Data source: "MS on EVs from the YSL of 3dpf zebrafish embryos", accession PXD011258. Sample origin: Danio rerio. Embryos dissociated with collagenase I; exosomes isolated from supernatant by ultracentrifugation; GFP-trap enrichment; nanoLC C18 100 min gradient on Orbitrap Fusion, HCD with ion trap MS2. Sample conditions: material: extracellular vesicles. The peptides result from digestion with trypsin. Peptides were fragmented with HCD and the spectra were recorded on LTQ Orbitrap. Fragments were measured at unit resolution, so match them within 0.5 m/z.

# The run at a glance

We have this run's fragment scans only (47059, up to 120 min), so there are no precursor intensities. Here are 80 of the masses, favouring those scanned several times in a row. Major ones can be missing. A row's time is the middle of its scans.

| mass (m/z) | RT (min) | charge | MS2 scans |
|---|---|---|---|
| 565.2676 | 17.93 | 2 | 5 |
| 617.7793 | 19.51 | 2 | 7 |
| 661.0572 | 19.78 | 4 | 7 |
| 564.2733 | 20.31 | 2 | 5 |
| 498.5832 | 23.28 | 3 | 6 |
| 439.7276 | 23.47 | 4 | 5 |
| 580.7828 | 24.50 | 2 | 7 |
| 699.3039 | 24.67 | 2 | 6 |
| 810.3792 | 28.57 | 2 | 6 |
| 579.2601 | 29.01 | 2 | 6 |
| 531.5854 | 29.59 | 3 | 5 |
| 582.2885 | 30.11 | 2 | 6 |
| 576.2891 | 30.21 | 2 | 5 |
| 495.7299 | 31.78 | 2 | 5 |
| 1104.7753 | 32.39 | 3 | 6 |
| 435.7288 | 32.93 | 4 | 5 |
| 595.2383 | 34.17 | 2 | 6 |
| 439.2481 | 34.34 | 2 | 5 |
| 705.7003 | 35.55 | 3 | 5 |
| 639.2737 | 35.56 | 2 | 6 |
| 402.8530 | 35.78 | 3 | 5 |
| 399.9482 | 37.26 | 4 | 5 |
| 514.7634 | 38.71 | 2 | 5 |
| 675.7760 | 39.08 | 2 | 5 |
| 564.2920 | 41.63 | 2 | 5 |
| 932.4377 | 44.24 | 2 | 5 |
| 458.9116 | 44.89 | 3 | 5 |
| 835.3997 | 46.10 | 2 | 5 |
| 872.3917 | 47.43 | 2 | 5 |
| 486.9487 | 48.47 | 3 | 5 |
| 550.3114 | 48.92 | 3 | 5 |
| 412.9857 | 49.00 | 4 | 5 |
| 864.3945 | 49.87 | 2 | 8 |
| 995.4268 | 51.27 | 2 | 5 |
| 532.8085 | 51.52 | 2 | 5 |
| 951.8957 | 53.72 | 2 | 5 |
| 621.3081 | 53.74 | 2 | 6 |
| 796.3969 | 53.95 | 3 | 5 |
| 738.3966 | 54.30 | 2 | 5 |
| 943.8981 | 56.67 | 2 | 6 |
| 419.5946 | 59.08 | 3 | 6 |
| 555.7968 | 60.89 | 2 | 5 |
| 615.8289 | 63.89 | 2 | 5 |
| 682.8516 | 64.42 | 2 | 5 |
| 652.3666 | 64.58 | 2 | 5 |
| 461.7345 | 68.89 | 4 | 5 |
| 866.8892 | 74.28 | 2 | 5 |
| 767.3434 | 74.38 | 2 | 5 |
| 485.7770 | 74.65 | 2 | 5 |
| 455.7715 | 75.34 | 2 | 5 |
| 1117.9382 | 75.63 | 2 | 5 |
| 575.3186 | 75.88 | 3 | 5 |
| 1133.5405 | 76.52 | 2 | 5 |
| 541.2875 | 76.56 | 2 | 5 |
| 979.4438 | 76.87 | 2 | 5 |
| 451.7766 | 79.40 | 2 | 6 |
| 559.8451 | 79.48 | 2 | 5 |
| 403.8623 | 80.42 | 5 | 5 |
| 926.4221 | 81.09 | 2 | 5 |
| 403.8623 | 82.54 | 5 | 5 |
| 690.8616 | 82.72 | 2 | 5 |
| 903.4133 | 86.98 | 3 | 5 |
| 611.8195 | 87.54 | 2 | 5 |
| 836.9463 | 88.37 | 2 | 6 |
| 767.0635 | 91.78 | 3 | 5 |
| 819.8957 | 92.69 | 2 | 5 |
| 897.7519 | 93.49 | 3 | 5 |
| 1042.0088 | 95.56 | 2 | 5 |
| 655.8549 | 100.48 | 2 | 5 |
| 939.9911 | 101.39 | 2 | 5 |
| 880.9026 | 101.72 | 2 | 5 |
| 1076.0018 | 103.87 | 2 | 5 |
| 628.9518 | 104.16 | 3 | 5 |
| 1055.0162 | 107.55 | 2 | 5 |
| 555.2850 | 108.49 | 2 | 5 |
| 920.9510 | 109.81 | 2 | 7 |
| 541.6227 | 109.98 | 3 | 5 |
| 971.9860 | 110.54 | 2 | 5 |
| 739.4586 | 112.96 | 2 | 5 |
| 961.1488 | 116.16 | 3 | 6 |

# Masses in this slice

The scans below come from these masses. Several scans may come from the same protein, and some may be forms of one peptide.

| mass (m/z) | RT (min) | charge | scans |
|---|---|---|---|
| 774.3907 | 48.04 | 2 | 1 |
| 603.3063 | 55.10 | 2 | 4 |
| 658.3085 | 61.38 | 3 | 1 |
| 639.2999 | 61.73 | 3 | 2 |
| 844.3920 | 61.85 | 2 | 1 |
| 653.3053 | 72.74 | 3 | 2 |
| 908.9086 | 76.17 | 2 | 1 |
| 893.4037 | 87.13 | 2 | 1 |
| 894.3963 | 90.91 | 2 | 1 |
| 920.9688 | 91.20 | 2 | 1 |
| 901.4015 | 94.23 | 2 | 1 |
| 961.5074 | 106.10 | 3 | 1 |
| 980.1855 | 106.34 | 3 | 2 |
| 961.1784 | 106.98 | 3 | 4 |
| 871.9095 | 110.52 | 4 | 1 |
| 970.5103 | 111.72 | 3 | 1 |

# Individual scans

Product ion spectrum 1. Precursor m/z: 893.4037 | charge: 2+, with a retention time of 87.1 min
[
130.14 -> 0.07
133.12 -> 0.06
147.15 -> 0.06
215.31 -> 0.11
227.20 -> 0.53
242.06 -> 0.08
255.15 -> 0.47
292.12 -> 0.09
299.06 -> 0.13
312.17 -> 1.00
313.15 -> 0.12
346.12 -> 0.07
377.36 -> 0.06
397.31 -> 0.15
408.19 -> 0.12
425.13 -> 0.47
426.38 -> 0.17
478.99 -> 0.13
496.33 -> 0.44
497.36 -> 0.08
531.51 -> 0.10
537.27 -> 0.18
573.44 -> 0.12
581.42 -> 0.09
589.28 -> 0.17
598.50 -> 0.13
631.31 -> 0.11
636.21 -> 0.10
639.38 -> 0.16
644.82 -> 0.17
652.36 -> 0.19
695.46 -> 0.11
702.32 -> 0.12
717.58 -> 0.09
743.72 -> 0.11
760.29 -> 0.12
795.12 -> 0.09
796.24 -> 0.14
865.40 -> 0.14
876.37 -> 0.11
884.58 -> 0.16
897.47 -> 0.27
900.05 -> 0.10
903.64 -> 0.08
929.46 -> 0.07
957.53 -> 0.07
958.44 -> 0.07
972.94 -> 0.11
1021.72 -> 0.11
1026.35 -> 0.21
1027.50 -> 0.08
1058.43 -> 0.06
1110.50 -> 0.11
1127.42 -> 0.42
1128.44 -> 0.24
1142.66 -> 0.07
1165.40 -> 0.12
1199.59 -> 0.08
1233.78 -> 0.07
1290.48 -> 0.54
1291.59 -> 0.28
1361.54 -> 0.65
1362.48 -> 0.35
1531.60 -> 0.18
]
Best hit: [Delta:H(2)C(2)]-DIGLAYTETC[Carbamidomethyl]VEC[Carbamidomethyl]TK
Confidence in the match: fairly high, 85%
Interpreted peaks:
ion	m/z
y1-NH3	130.14
y1	147.15
a2	227.20
b2	255.15
b3	312.17
a4	397.31
y3	408.19
b4	425.13
b5	496.33
b5 isotope	497.36
y4	537.27
a6	631.31
y5	636.21
b7	760.29
y6	796.24
parent-H2O++	884.58
y7	897.47
y8	1026.35
y8 isotope	1027.50
y9-NH3	1110.50
y9	1127.42
y9 isotope	1128.44
y10	1290.48
y10 isotope	1291.59
y11	1361.54
y11 isotope	1362.48
y13	1531.60

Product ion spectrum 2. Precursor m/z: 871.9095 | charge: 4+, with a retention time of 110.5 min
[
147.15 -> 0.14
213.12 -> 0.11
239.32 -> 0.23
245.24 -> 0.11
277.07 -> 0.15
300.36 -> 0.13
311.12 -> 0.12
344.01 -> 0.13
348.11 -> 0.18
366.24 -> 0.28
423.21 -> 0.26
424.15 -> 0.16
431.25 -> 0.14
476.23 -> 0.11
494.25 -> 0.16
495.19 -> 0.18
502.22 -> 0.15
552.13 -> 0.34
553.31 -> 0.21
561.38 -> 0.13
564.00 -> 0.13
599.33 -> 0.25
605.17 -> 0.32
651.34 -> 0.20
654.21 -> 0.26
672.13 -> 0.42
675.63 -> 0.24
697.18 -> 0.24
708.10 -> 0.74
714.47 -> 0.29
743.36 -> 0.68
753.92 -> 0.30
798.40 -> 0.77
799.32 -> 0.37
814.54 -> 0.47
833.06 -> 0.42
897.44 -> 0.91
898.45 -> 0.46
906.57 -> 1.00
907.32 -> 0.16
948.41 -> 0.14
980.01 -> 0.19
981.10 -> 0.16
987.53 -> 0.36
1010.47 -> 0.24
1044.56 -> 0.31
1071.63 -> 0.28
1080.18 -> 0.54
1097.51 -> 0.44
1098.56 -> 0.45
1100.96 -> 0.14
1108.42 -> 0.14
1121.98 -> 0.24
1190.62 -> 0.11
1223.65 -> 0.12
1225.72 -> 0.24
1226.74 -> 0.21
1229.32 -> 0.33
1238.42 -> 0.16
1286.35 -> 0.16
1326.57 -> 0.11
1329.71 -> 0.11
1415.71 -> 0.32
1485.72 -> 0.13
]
Best hit: EVHQFSPFNEIHGAAM[Oxidation]M[Oxidation]EATQSLVFVEFEK
Confidence in the match: high, 99%
Interpreted peaks:
ion	m/z
y1	147.15
b3-H2O	348.11
b3	366.24
y3	423.21
b4-H2O	476.23
b4	494.25
y4	552.13
y5	651.34
y6	798.40
y6 isotope	799.32
b15++	833.06
y7	897.44
y7 isotope	898.45
b16++	906.57
b17++	980.01
y8 or y18++	1010.47
b18++	1044.56
b19++	1080.18
y9	1097.51
b20-NH3++ or b20-H2O++	1121.98
y10	1225.72
y10 isotope	1226.74
b22++	1238.42
y11	1326.57

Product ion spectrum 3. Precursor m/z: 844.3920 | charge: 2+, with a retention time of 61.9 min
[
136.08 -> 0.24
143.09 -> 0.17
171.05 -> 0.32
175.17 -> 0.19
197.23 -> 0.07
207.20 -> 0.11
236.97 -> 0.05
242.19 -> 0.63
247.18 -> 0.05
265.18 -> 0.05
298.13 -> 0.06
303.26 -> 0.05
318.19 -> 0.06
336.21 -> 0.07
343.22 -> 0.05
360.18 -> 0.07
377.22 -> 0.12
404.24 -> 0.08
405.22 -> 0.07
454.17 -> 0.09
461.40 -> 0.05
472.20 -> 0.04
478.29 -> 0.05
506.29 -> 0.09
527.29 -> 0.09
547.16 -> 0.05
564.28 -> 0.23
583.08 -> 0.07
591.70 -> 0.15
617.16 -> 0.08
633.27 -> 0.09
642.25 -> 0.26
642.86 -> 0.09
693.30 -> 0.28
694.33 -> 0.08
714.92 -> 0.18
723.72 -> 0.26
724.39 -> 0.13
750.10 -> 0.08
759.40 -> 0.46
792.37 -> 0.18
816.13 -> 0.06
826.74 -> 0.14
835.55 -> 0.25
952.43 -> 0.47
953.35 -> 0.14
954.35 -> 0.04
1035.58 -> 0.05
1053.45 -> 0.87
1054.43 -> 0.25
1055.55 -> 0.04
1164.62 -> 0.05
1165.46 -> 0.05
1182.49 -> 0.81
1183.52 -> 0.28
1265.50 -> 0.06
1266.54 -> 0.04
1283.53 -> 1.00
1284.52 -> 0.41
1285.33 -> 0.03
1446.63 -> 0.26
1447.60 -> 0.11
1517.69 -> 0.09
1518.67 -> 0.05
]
Best hit: GLAYTETC[Carbamidomethyl]VEC[Carbamidomethyl]TKR
Confidence in the match: high, 99%
Interpreted peaks:
ion	m/z
imm(Y)	136.08
a2	143.09
b2	171.05
y1	175.17
b3	242.19
y2	303.26
a4	377.22
y3	404.24
b4	405.22
a5	478.29
b5	506.29
y8++	527.29
y4-NH3	547.16
y4	564.28
y9++	591.70
b6-H2O	617.16
y10-H2O++	633.27
y10++	642.25
y5	693.30
y5 isotope	694.33
y11-H2O++	714.92
y11++	723.72
y12++	759.40
y6	792.37
y13++	816.13
parent-H2O++	835.55
y7	952.43
y7 isotope	953.35
y8-H2O	1035.58
y8	1053.45
y8 isotope	1054.43
y9-H2O	1164.62
y9	1182.49
y9 isotope	1183.52
y10-H2O	1265.50
y10	1283.53
y11	1446.63
y11 isotope	1447.60
y12	1517.69
y12 isotope	1518.67

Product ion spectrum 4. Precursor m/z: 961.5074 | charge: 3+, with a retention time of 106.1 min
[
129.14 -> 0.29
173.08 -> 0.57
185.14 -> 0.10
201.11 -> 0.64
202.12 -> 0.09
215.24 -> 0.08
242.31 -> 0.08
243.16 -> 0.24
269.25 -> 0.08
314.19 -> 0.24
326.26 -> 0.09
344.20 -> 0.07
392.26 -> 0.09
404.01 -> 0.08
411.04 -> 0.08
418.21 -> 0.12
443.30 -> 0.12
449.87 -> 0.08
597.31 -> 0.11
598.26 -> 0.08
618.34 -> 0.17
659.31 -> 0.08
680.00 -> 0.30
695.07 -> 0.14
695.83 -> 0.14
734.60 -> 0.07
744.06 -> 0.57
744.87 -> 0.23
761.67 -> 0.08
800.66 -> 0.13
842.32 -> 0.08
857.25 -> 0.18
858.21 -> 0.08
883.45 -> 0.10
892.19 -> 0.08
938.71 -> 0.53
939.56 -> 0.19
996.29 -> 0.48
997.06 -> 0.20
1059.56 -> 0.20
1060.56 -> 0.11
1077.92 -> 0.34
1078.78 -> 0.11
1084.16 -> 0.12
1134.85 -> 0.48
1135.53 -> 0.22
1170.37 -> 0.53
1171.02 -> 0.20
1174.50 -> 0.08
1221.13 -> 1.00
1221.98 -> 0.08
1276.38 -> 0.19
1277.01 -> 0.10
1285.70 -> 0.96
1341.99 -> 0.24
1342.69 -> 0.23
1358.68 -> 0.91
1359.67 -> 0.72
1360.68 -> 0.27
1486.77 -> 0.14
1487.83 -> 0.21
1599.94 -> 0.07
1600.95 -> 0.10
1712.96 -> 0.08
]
Best hit: SLIETANYN[Deamidated]YIIKPSDSGALIAEATVK
Confidence in the match: fairly high, 90%
Next best: SLIETAN[Deamidated]YNYIIKPSDSGALIAEATVK - very low, 5%
Same sequence; the site is what is uncertain.
Interpreted peaks (first sequence):
ion	m/z
y1-H2O	129.14
a2	173.08
b2	201.11
b3	314.19
y4	418.21
b4	443.30
b6-H2O	597.31
y6	618.34
y14++	680.00
y15++	744.06
y16++	800.66
y17++ or y24+++	857.25
y18++	938.71
y19++	996.29
y11	1059.56
y11 isotope	1060.56
y20++	1077.92
y21++	1134.85
y22++ or b10	1170.37
y12	1174.50
y23++	1221.13
y25++	1341.99
y14	1358.68
y14 isotope	1359.67
y15	1486.77
y16	1599.94
y17	1712.96

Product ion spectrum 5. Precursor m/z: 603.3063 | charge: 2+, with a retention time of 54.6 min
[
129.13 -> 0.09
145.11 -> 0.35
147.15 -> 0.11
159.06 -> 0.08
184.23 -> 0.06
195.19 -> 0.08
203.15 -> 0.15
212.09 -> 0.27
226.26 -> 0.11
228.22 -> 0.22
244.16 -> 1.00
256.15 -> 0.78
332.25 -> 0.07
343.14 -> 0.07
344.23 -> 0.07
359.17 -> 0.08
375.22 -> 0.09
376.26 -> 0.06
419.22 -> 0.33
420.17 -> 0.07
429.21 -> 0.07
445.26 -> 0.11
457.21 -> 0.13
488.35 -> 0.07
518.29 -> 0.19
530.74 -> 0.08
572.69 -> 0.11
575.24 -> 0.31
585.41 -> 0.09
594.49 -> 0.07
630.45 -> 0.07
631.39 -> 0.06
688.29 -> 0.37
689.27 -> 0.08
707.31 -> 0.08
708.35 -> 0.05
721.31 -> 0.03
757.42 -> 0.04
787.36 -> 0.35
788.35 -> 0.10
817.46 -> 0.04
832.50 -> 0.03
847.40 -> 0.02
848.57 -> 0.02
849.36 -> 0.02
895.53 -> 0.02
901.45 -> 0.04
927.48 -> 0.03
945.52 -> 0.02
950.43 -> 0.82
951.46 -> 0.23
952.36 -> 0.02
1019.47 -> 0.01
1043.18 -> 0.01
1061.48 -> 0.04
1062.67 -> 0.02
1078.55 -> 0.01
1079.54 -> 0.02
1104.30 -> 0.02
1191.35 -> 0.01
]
Best hit: [Delta:H(2)C(2)]-TQYVISEDPK
Confidence in the match: fairly high, 85%
Interpreted peaks:
ion	m/z
y1-H2O	129.13
y1	147.15
y2-H2O	226.26
a2	228.22
y2	244.16
b2	256.15
y3	359.17
b3	419.22
b3 isotope	420.17
y4	488.35
b4	518.29
y9-H2O++	530.74
y5	575.24
parent-H2O++	594.49
y6	688.29
y6 isotope	689.27
y7	787.36
y7 isotope	788.35
b7	847.40
b8-NH3	945.52
y8	950.43
y8 isotope	951.46
y9-NH3	1061.48
y9-NH3 isotope	1062.67
y9	1078.55

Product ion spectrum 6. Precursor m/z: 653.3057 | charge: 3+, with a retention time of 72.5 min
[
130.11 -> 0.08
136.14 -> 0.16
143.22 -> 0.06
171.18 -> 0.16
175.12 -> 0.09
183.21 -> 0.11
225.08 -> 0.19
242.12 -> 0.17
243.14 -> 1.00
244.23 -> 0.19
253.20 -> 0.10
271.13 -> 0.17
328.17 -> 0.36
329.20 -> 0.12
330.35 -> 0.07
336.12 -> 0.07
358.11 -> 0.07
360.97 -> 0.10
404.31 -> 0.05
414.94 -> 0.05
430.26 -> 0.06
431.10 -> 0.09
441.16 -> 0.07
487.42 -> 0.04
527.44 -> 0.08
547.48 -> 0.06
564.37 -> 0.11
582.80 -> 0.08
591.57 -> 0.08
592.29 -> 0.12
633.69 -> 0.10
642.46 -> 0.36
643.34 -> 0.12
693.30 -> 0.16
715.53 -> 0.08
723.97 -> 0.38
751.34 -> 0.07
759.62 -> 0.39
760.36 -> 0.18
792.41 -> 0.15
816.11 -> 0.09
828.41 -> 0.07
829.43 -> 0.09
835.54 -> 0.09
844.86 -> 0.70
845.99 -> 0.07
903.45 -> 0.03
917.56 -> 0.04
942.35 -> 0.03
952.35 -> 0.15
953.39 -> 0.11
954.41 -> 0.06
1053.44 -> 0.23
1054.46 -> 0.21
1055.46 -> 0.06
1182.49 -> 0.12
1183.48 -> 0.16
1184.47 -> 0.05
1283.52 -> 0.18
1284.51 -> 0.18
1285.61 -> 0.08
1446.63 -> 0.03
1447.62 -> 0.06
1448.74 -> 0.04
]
Relative to scan 3, this peptide measures about 270.13 Da heavier. Shared peaks include scan 3's y8++, y9, y10, y10++, y11, y11++, y12++ and y13++. Shifted by that mass: that scan's b2 to 441.16 (b4 here).
Best hit: [Acetyl]-DIGLAYTETC[Carbamidomethyl]VEC[Carbamidomethyl]TKR
Confidence in the match: medium, 70%
Interpreted peaks:
ion	m/z
a1	130.11
imm(Y)	136.14
y1	175.12
a2	243.14
b2	271.13
b3	328.17
y3	404.31
b4	441.16
y8++	527.44
y4	564.37
y9-H2O++	582.80
y10++	642.46
y5	693.30
y11++	723.97
y12++	759.62
y6	792.41
y13++	816.11
b14++	828.41
y14-H2O++	835.54
y14++	844.86
y7	952.35
y7 isotope	953.39
y8	1053.44
y9	1182.49
y10	1283.52
y11	1446.63

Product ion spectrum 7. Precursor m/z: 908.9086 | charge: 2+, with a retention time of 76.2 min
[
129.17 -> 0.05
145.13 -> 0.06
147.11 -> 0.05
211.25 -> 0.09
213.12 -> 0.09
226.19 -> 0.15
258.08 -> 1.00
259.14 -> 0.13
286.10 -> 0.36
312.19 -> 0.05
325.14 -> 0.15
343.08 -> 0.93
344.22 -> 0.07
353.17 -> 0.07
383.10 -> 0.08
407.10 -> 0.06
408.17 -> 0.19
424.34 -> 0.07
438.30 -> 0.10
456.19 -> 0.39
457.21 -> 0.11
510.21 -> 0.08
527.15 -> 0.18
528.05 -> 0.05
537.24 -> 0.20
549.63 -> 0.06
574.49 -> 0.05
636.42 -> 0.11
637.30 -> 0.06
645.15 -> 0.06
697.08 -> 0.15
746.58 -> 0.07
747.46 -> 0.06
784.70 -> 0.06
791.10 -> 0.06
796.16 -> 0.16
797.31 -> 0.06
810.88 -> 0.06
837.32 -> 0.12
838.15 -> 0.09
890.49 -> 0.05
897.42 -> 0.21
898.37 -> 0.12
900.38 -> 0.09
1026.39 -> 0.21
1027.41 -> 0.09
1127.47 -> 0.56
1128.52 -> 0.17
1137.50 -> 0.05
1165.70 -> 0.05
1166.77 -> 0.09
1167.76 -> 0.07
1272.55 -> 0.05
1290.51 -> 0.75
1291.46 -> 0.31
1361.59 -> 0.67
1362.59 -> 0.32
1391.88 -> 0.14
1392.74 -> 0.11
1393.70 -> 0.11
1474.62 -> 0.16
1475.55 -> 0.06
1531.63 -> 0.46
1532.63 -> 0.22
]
Best hit: D[Carbamidomethyl]IGLAYTETC[Carbamidomethyl]VEC[Carbamidomethyl]TK
Confidence in the match: low, 45%
Next best: [Carbamidomethyl]-DIGLAYTETC[Carbamidomethyl]VEC[Carbamidomethyl]TK - very low, 20%
Same sequence; the site is what is uncertain.
Interpreted peaks (first sequence):
ion	m/z
y1-H2O	129.17
a1	145.13
y1	147.11
a2	258.08
b2	286.10
b3-H2O	325.14
b3	343.08
y3	408.17
b4-H2O	438.30
b4	456.19
b4 isotope	457.21
b5-NH3	510.21
b5	527.15
b5 isotope	528.05
y4	537.24
y5	636.42
y6	796.16
y6 isotope	797.31
y7	897.42
y7 isotope	898.37
y8	1026.39
y8 isotope	1027.41
y9	1127.47
y9 isotope	1128.52
y10-H2O	1272.55
y10	1290.51
y10 isotope	1291.46
y11	1361.59
y11 isotope	1362.59
y12	1474.62
y12 isotope	1475.55
y13	1531.63
y13 isotope	1532.63

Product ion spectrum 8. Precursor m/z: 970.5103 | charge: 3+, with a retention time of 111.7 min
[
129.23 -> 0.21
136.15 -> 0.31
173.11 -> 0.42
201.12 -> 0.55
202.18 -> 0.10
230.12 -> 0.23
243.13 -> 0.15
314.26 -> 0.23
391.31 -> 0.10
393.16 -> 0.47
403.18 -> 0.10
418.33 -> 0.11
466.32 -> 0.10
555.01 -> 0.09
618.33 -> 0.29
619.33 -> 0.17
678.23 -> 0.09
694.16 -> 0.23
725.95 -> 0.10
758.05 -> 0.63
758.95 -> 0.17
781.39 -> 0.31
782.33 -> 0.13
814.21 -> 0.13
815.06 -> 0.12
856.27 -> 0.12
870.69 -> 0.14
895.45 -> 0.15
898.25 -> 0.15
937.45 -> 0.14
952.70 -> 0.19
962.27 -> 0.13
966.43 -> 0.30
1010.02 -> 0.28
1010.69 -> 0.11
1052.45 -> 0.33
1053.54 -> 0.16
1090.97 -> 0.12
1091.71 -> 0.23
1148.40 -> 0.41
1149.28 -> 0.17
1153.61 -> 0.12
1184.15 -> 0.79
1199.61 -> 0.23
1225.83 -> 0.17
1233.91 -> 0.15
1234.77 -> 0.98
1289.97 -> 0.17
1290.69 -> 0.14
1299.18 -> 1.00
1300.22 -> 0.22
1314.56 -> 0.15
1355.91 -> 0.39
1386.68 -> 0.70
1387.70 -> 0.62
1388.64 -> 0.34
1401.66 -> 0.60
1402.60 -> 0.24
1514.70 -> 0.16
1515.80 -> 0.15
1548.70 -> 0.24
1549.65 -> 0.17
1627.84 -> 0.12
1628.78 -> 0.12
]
Best hit: SLIETANYNYIIKPSDS[Formyl]GALIAEATVK
Confidence in the match: low, 45%
Next best: SLIETANYNYIIKPS[Formyl]DSGALIAEATVK - very low, 35%
Same sequence; the site is what is uncertain.
Interpreted peaks (first sequence):
ion	m/z
y1-H2O	129.23
imm(Y)	136.15
a2	173.11
b2	201.12
b3	314.26
y4	418.33
y6	618.33
y14++	694.16
y15++	758.05
y18++	952.70
y19++	1010.02
y20++	1090.97
y21++	1148.40
y14	1386.68
y14 isotope	1387.70
y15	1514.70
y15 isotope	1515.80
y16	1627.84
y16 isotope	1628.78

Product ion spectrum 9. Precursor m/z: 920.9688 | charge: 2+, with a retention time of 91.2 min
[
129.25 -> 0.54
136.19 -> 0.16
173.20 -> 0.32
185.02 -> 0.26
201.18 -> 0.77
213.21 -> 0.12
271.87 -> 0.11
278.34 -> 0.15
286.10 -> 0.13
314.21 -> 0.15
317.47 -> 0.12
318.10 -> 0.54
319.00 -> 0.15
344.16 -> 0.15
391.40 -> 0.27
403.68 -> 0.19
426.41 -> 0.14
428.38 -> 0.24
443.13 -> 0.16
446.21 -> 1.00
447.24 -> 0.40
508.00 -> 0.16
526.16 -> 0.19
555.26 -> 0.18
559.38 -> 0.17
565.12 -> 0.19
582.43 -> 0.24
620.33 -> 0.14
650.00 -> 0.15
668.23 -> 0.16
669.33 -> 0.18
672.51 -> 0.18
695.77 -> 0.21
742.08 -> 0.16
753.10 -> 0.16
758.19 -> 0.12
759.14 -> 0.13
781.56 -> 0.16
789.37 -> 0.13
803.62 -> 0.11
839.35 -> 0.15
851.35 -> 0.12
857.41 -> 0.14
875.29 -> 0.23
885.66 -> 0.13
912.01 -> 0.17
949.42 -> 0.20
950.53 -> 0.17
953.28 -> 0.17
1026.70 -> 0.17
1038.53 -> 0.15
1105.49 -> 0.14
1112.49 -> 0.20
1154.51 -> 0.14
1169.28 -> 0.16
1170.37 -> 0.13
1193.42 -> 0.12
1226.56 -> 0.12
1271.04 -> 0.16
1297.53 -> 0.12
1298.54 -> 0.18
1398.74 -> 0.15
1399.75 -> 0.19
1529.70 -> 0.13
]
Compared with scan 4, this peptide measures about 1041.58 Da lighter. Shared peaks include scan 4's b2, b3 and b4.
Best hit: SLIETANYNYIIKPSD
Confidence in the match: high, 99%
Interpreted peaks:
ion	m/z
imm(Y)	136.19
a2	173.20
b2	201.18
a3	286.10
b3	314.21
y3	318.10
b4	443.13
y4	446.21
y4 isotope	447.24
b5-H2O	526.16
y5	559.38
y6	672.51
b8-NH3	875.29
parent-H2O++	912.01
y8	949.42
y9	1112.49
y10	1226.56
y11	1297.53
y12	1398.74

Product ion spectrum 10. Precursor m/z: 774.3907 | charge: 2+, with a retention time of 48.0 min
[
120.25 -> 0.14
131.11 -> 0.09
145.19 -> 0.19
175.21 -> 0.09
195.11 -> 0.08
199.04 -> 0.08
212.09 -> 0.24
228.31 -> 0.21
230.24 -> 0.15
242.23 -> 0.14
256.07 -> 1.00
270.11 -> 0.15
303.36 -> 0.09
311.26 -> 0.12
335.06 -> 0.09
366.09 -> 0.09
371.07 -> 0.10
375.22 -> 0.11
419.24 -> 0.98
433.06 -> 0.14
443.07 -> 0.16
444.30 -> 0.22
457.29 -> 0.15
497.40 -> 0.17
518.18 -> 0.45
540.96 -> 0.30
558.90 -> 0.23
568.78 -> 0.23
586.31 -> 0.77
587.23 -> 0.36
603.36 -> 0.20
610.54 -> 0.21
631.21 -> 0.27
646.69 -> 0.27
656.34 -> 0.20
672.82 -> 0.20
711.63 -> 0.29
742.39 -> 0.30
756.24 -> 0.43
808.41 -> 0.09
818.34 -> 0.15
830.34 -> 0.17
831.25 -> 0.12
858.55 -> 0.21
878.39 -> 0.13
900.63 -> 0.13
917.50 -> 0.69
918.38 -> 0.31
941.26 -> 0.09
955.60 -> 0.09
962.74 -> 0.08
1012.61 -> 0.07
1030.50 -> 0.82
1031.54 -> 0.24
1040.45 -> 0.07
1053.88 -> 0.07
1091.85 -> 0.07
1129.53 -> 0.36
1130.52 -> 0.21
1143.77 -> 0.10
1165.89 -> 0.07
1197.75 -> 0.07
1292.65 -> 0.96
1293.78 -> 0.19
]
Compared with scan 5, this peptide measures about 342.17 Da heavier. Shared peaks include that scan's b2, b3 and b4. Moved by the same mass: scan 5's y2 to 586.31 (y5 here), y4 to 830.34 (y7 here), y5 to 917.50 (y8 here), y6 to 1030.50 (y9 here), y7 to 1129.53 (y10 here).
Best hit: [Delta:H(2)C(2)]-TQYVISEDPKADR
Confidence in the match: fairly high, 85%
Interpreted peaks:
ion	m/z
y1	175.21
b2	256.07
b3	419.24
b4	518.18
y5	586.31
y5 isotope	587.23
a5	603.36
b5	631.21
y7	830.34
y8	917.50
y8 isotope	918.38
y9-H2O	1012.61
y9	1030.50
y9 isotope	1031.54
y10	1129.53
y10 isotope	1130.52
y11	1292.65
y11 isotope	1293.78

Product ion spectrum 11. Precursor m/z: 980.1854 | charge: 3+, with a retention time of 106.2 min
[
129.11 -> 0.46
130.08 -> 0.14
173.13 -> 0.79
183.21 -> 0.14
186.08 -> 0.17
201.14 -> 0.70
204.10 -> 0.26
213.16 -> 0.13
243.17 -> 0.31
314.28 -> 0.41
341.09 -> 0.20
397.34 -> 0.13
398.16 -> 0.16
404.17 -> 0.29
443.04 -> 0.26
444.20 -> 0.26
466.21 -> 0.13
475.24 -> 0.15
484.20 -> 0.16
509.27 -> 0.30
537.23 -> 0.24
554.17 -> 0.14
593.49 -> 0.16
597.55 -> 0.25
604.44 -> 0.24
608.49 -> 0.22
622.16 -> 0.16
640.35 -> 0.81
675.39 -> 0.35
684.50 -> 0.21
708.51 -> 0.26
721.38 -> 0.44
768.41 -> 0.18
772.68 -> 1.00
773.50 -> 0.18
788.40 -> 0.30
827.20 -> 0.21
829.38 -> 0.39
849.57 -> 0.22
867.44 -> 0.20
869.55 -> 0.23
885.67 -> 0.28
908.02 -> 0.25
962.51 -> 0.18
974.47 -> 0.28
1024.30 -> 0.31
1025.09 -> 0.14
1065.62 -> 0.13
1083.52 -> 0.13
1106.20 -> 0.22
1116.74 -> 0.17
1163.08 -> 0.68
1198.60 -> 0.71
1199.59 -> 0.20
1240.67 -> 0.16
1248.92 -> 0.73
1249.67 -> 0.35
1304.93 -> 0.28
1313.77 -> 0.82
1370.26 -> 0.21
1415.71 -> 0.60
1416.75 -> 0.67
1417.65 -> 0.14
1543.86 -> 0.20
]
Best hit: unknown

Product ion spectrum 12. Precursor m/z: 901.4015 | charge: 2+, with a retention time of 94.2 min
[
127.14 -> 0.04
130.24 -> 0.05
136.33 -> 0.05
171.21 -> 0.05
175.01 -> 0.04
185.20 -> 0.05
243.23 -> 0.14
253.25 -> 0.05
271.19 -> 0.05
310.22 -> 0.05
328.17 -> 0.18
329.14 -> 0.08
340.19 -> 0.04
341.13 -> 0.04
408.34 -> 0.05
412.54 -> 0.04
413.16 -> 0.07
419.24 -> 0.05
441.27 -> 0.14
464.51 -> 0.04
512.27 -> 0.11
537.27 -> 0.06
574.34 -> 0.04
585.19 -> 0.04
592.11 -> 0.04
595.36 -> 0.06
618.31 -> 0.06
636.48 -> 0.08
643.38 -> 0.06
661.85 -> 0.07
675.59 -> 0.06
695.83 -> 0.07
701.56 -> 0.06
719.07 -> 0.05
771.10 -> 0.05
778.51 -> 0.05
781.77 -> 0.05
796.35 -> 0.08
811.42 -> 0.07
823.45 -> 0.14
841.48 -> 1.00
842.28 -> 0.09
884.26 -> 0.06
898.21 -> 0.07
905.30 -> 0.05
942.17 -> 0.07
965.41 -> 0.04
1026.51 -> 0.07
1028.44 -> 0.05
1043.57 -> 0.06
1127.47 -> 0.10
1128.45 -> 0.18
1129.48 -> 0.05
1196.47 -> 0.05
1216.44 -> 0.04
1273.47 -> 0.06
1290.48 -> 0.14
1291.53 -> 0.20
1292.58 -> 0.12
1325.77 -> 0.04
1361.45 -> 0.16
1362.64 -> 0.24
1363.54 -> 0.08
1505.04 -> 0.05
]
Relative to scan 1, the neutral mass is about 16.00 Da heavier. The peaks in common include scan 1's y3, y4, y6, y8, y9, y10 and y11. Moved by the same mass: scan 1's b2 to 271.19, b3 to 328.17, b4 to 441.27, b5 to 512.27.
Best hit: [Acetyl]-DIGLAYTETC[Carbamidomethyl]VEC[Carbamidomethyl]TK
Confidence in the match: medium, 80%
Interpreted peaks:
ion	m/z
a2	243.23
b2-H2O	253.25
b2	271.19
b3-H2O	310.22
b3	328.17
y3	408.34
a4	413.16
b4	441.27
b5	512.27
y4	537.27
y5-H2O	618.31
y6	796.35
b8	905.30
y8	1026.51
y9	1127.47
y10-NH3	1273.47
y10	1290.48
y11	1361.45

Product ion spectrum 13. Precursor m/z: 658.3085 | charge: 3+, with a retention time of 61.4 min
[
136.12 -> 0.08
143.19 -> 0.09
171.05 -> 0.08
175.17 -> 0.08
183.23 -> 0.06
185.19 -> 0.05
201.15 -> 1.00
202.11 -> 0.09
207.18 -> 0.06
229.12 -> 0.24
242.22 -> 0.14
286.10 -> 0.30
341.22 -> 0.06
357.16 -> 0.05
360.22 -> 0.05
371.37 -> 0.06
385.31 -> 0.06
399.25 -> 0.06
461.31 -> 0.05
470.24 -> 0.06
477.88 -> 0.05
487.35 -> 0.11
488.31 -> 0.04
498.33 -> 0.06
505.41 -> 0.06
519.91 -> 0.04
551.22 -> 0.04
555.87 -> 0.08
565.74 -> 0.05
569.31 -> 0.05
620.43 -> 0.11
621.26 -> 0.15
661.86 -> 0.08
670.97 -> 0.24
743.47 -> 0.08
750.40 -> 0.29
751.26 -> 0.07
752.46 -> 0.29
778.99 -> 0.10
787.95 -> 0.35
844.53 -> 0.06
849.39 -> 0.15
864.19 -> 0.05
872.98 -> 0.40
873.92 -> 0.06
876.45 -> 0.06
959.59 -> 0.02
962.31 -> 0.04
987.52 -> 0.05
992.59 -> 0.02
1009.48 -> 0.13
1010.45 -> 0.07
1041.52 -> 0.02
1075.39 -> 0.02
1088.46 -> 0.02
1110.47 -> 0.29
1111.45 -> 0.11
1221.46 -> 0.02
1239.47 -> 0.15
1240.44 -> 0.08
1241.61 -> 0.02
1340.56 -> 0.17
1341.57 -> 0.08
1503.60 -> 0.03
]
Best hit: DIGLAYTETC[Carbamidomethyl]VEC[Carbamidomethyl]TK[Carbamidomethyl]R
Confidence in the match: fairly high, 90%
Interpreted peaks:
ion	m/z
imm(Y)	136.12
y1	175.17
a2	201.15
b2	229.12
b3	286.10
y2	360.22
b4	399.25
y3	461.31
b5	470.24
y7++	505.41
y8++	555.87
y9++	620.43
y4	621.26
y10-H2O++	661.86
y10++	670.97
y11-H2O++	743.47
y5	750.40
y5 isotope	751.26
y11++	752.46
y12-H2O++	778.99
y12++	787.95
y13++	844.53
y6	849.39
y14++	872.98
y7	1009.48
y7 isotope	1010.45
y8	1110.47
y8 isotope	1111.45
y9-H2O	1221.46
y9	1239.47
y9 isotope	1240.44
y10	1340.56
y10 isotope	1341.57
y11	1503.60

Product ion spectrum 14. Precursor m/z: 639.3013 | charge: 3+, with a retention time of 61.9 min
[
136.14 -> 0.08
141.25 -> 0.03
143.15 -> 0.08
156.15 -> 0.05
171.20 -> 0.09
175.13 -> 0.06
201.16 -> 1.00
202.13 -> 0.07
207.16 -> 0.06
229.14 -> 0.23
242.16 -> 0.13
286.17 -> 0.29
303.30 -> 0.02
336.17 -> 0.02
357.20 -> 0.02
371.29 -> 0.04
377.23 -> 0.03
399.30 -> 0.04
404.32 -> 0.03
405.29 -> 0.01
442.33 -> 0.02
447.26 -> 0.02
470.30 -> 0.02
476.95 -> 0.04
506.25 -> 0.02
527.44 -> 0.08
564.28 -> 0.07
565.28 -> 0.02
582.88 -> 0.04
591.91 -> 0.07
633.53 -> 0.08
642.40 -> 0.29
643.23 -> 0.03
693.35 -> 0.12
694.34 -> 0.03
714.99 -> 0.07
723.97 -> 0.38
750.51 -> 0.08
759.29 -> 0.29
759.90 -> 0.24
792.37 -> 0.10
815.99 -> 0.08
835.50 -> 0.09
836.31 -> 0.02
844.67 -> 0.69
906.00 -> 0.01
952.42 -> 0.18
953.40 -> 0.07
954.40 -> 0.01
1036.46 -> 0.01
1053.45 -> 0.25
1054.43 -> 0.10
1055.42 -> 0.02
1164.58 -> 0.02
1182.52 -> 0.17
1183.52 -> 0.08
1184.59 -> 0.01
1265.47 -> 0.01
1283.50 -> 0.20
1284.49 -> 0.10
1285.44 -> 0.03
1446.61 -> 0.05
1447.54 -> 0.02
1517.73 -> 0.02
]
Against scan 13, the neutral mass is about 57.02 Da lighter. The peaks in common include scan 13's b2, b3, b4, b5 and y1. Shifted by that mass: scan 13's y3 to 404.32, y4 to 564.28, y5 to 693.35, y6 to 792.37, y7 to 952.42.
Best hit: DIGLAYTETC[Carbamidomethyl]VEC[Carbamidomethyl]TKR
Confidence in the match: high, 99%
Interpreted peaks:
ion	m/z
imm(Y)	136.14
y1	175.13
a2	201.16
b2	229.14
b3	286.17
a4	371.29
b4	399.30
y3	404.32
b5	470.30
y8++	527.44
y4	564.28
y4 isotope	565.28
y9-H2O++	582.88
y9++	591.91
y10++	642.40
y5	693.35
y5 isotope	694.34
y11-H2O++	714.99
y11++	723.97
y12-H2O++	750.51
y12++	759.29
y6	792.37
y13++	815.99
y14-H2O++	835.50
y14++	844.67
y7	952.42
y7 isotope	953.40
y8	1053.45
y8 isotope	1054.43
y9	1182.52
y9 isotope	1183.52
y10	1283.50
y10 isotope	1284.49
y11	1446.61
y11 isotope	1447.54
y12	1517.73

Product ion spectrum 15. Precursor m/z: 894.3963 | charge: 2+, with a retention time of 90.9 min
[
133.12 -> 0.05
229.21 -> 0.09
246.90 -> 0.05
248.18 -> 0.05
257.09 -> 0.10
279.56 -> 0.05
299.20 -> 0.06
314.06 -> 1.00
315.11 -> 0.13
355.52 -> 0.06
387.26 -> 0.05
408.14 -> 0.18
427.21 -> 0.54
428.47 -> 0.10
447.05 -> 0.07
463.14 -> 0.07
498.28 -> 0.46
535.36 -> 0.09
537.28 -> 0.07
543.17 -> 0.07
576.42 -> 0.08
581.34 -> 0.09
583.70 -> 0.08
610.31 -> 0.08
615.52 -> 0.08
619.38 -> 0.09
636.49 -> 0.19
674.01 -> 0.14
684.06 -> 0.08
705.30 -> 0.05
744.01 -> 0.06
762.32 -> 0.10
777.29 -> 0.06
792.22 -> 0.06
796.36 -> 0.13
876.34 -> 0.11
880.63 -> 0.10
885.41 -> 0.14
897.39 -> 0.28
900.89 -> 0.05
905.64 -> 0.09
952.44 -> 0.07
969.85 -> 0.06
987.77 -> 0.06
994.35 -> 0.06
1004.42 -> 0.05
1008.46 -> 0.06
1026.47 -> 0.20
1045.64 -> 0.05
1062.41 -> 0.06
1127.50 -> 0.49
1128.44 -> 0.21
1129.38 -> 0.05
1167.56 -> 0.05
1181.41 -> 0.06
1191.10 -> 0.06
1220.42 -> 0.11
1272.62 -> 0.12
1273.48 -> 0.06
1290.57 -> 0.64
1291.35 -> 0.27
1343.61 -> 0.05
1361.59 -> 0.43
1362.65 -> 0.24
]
Compared with scan 1, this peptide measures about 1.99 Da heavier. The peaks in common include scan 1's y4, y5, y6, y7, y8, y9, y10 and y11.
Best hit: [Formyl]-DIGLAYTETC[Carbamidomethyl]VEC[Carbamidomethyl]TK
Confidence in the match: fairly high, 90%
Interpreted peaks:
ion	m/z
a2	229.21
y2	248.18
b2	257.09
b3	314.06
y3	408.14
b4	427.21
b5	498.28
y4	537.28
y5-NH3	619.38
y5	636.49
b7	762.32
y6	796.36
parent-H2O++	885.41
y7	897.39
y8-H2O	1008.46
y8	1026.47
y9	1127.50
y9 isotope	1128.44
y10-H2O	1272.62
y10	1290.57
y11-H2O	1343.61
y11	1361.59

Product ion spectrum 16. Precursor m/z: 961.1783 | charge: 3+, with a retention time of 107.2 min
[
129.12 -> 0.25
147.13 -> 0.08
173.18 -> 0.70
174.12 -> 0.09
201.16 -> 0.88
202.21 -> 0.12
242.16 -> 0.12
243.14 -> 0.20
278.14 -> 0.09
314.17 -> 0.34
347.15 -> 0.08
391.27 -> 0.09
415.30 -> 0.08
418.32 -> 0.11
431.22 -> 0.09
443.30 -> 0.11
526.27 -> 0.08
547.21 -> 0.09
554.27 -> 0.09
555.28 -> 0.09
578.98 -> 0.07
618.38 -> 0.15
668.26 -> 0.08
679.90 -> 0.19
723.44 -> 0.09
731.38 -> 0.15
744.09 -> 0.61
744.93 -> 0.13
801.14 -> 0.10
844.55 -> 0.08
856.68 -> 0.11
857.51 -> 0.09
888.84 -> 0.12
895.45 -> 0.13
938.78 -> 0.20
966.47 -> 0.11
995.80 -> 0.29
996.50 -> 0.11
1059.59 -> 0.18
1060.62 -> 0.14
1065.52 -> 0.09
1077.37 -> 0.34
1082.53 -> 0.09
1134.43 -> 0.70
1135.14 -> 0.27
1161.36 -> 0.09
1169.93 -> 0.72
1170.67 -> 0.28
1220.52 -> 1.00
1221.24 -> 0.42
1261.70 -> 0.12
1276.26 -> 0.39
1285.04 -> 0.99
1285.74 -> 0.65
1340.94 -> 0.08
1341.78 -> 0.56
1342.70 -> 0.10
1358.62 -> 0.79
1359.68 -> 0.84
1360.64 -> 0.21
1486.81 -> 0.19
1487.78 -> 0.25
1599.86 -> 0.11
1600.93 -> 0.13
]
Against scan 4, the neutral mass is about 0.99 Da lighter. Shared peaks include that scan's y14, y14++, y15, y15++, y16, y18++, y19++ and y21++.
Best hit: SLIETANYNYIIKPSDSGALIAEATVK
Confidence in the match: high, 99%
Interpreted peaks:
ion	m/z
y1-H2O	129.12
y1	147.13
a2	173.18
b2	201.16
b3	314.17
y3	347.15
a4	415.30
y4	418.32
b4	443.30
b5-H2O	526.27
y5	547.21
y12-H2O++	578.98
y6	618.38
y14++	679.90
y7	731.38
y15++	744.09
y8	844.55
y18++	938.78
y19++	995.80
y11	1059.59
y11 isotope	1060.62
y20++	1077.37
y21++	1134.43
y22++	1169.93
y23++	1220.52
y13	1261.70
y24++	1285.04
y14	1358.62
b26-H2O++ or b26-NH3++	1359.68
y15	1486.81
y16	1599.86
y16 isotope	1600.93

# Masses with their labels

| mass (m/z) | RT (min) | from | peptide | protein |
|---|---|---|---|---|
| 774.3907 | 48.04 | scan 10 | [Delta:H(2)C(2)]-TQYVISEDPKADR | vtg2 |
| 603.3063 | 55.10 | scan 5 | [Delta:H(2)C(2)]-TQYVISEDPK | vtg2 |
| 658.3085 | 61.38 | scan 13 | DIGLAYTETC[Carbamidomethyl]VEC[Carbamidomethyl]TK[Carbamidomethyl]R | vtg2 |
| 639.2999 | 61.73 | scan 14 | DIGLAYTETC[Carbamidomethyl]VEC[Carbamidomethyl]TKR | vtg2 |
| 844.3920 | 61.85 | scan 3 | GLAYTETC[Carbamidomethyl]VEC[Carbamidomethyl]TKR | vtg2 |
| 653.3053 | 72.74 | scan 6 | [Acetyl]-DIGLAYTETC[Carbamidomethyl]VEC[Carbamidomethyl]TKR (uncertain) | vtg2, if the peptide is right |
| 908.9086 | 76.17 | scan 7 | D[Carbamidomethyl]IGLAYTETC[Carbamidomethyl]VEC[Carbamidomethyl]TK (only a guess) | vtg2, if the peptide is right |
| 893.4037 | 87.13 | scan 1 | [Delta:H(2)C(2)]-DIGLAYTETC[Carbamidomethyl]VEC[Carbamidomethyl]TK | vtg2 |
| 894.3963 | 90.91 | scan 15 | [Formyl]-DIGLAYTETC[Carbamidomethyl]VEC[Carbamidomethyl]TK | vtg2 |
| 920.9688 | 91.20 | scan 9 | SLIETANYNYIIKPSD | vtg2 |
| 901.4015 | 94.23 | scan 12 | [Acetyl]-DIGLAYTETC[Carbamidomethyl]VEC[Carbamidomethyl]TK (uncertain) | vtg2, if the peptide is right |
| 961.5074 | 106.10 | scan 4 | SLIETANYN[Deamidated]YIIKPSDSGALIAEATVK (site uncertain) | vtg2 |
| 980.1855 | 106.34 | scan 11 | unlabelled | - |
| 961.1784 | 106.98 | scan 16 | SLIETANYNYIIKPSDSGALIAEATVK | vtg2 |
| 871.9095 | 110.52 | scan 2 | EVHQFSPFNEIHGAAM[Oxidation]M[Oxidation]EATQSLVFVEFEK | vtg2 |
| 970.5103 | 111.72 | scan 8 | SLIETANYNYIIKPSDS[Formyl]GALIAEATVK (only a guess) | vtg2, if the peptide is right |

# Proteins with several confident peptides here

- Scans 1, 2, 3, 4, 5, 9, 10, 13, 14, 15 and 16: 8 peptides of Vitellogenin 2 (vtg2, Q1MTC4). These scans cover residues 164-176, 195-210 and 213-269 of its 1631 residues. Scans 6, 7, 8 and 12 may belong here too.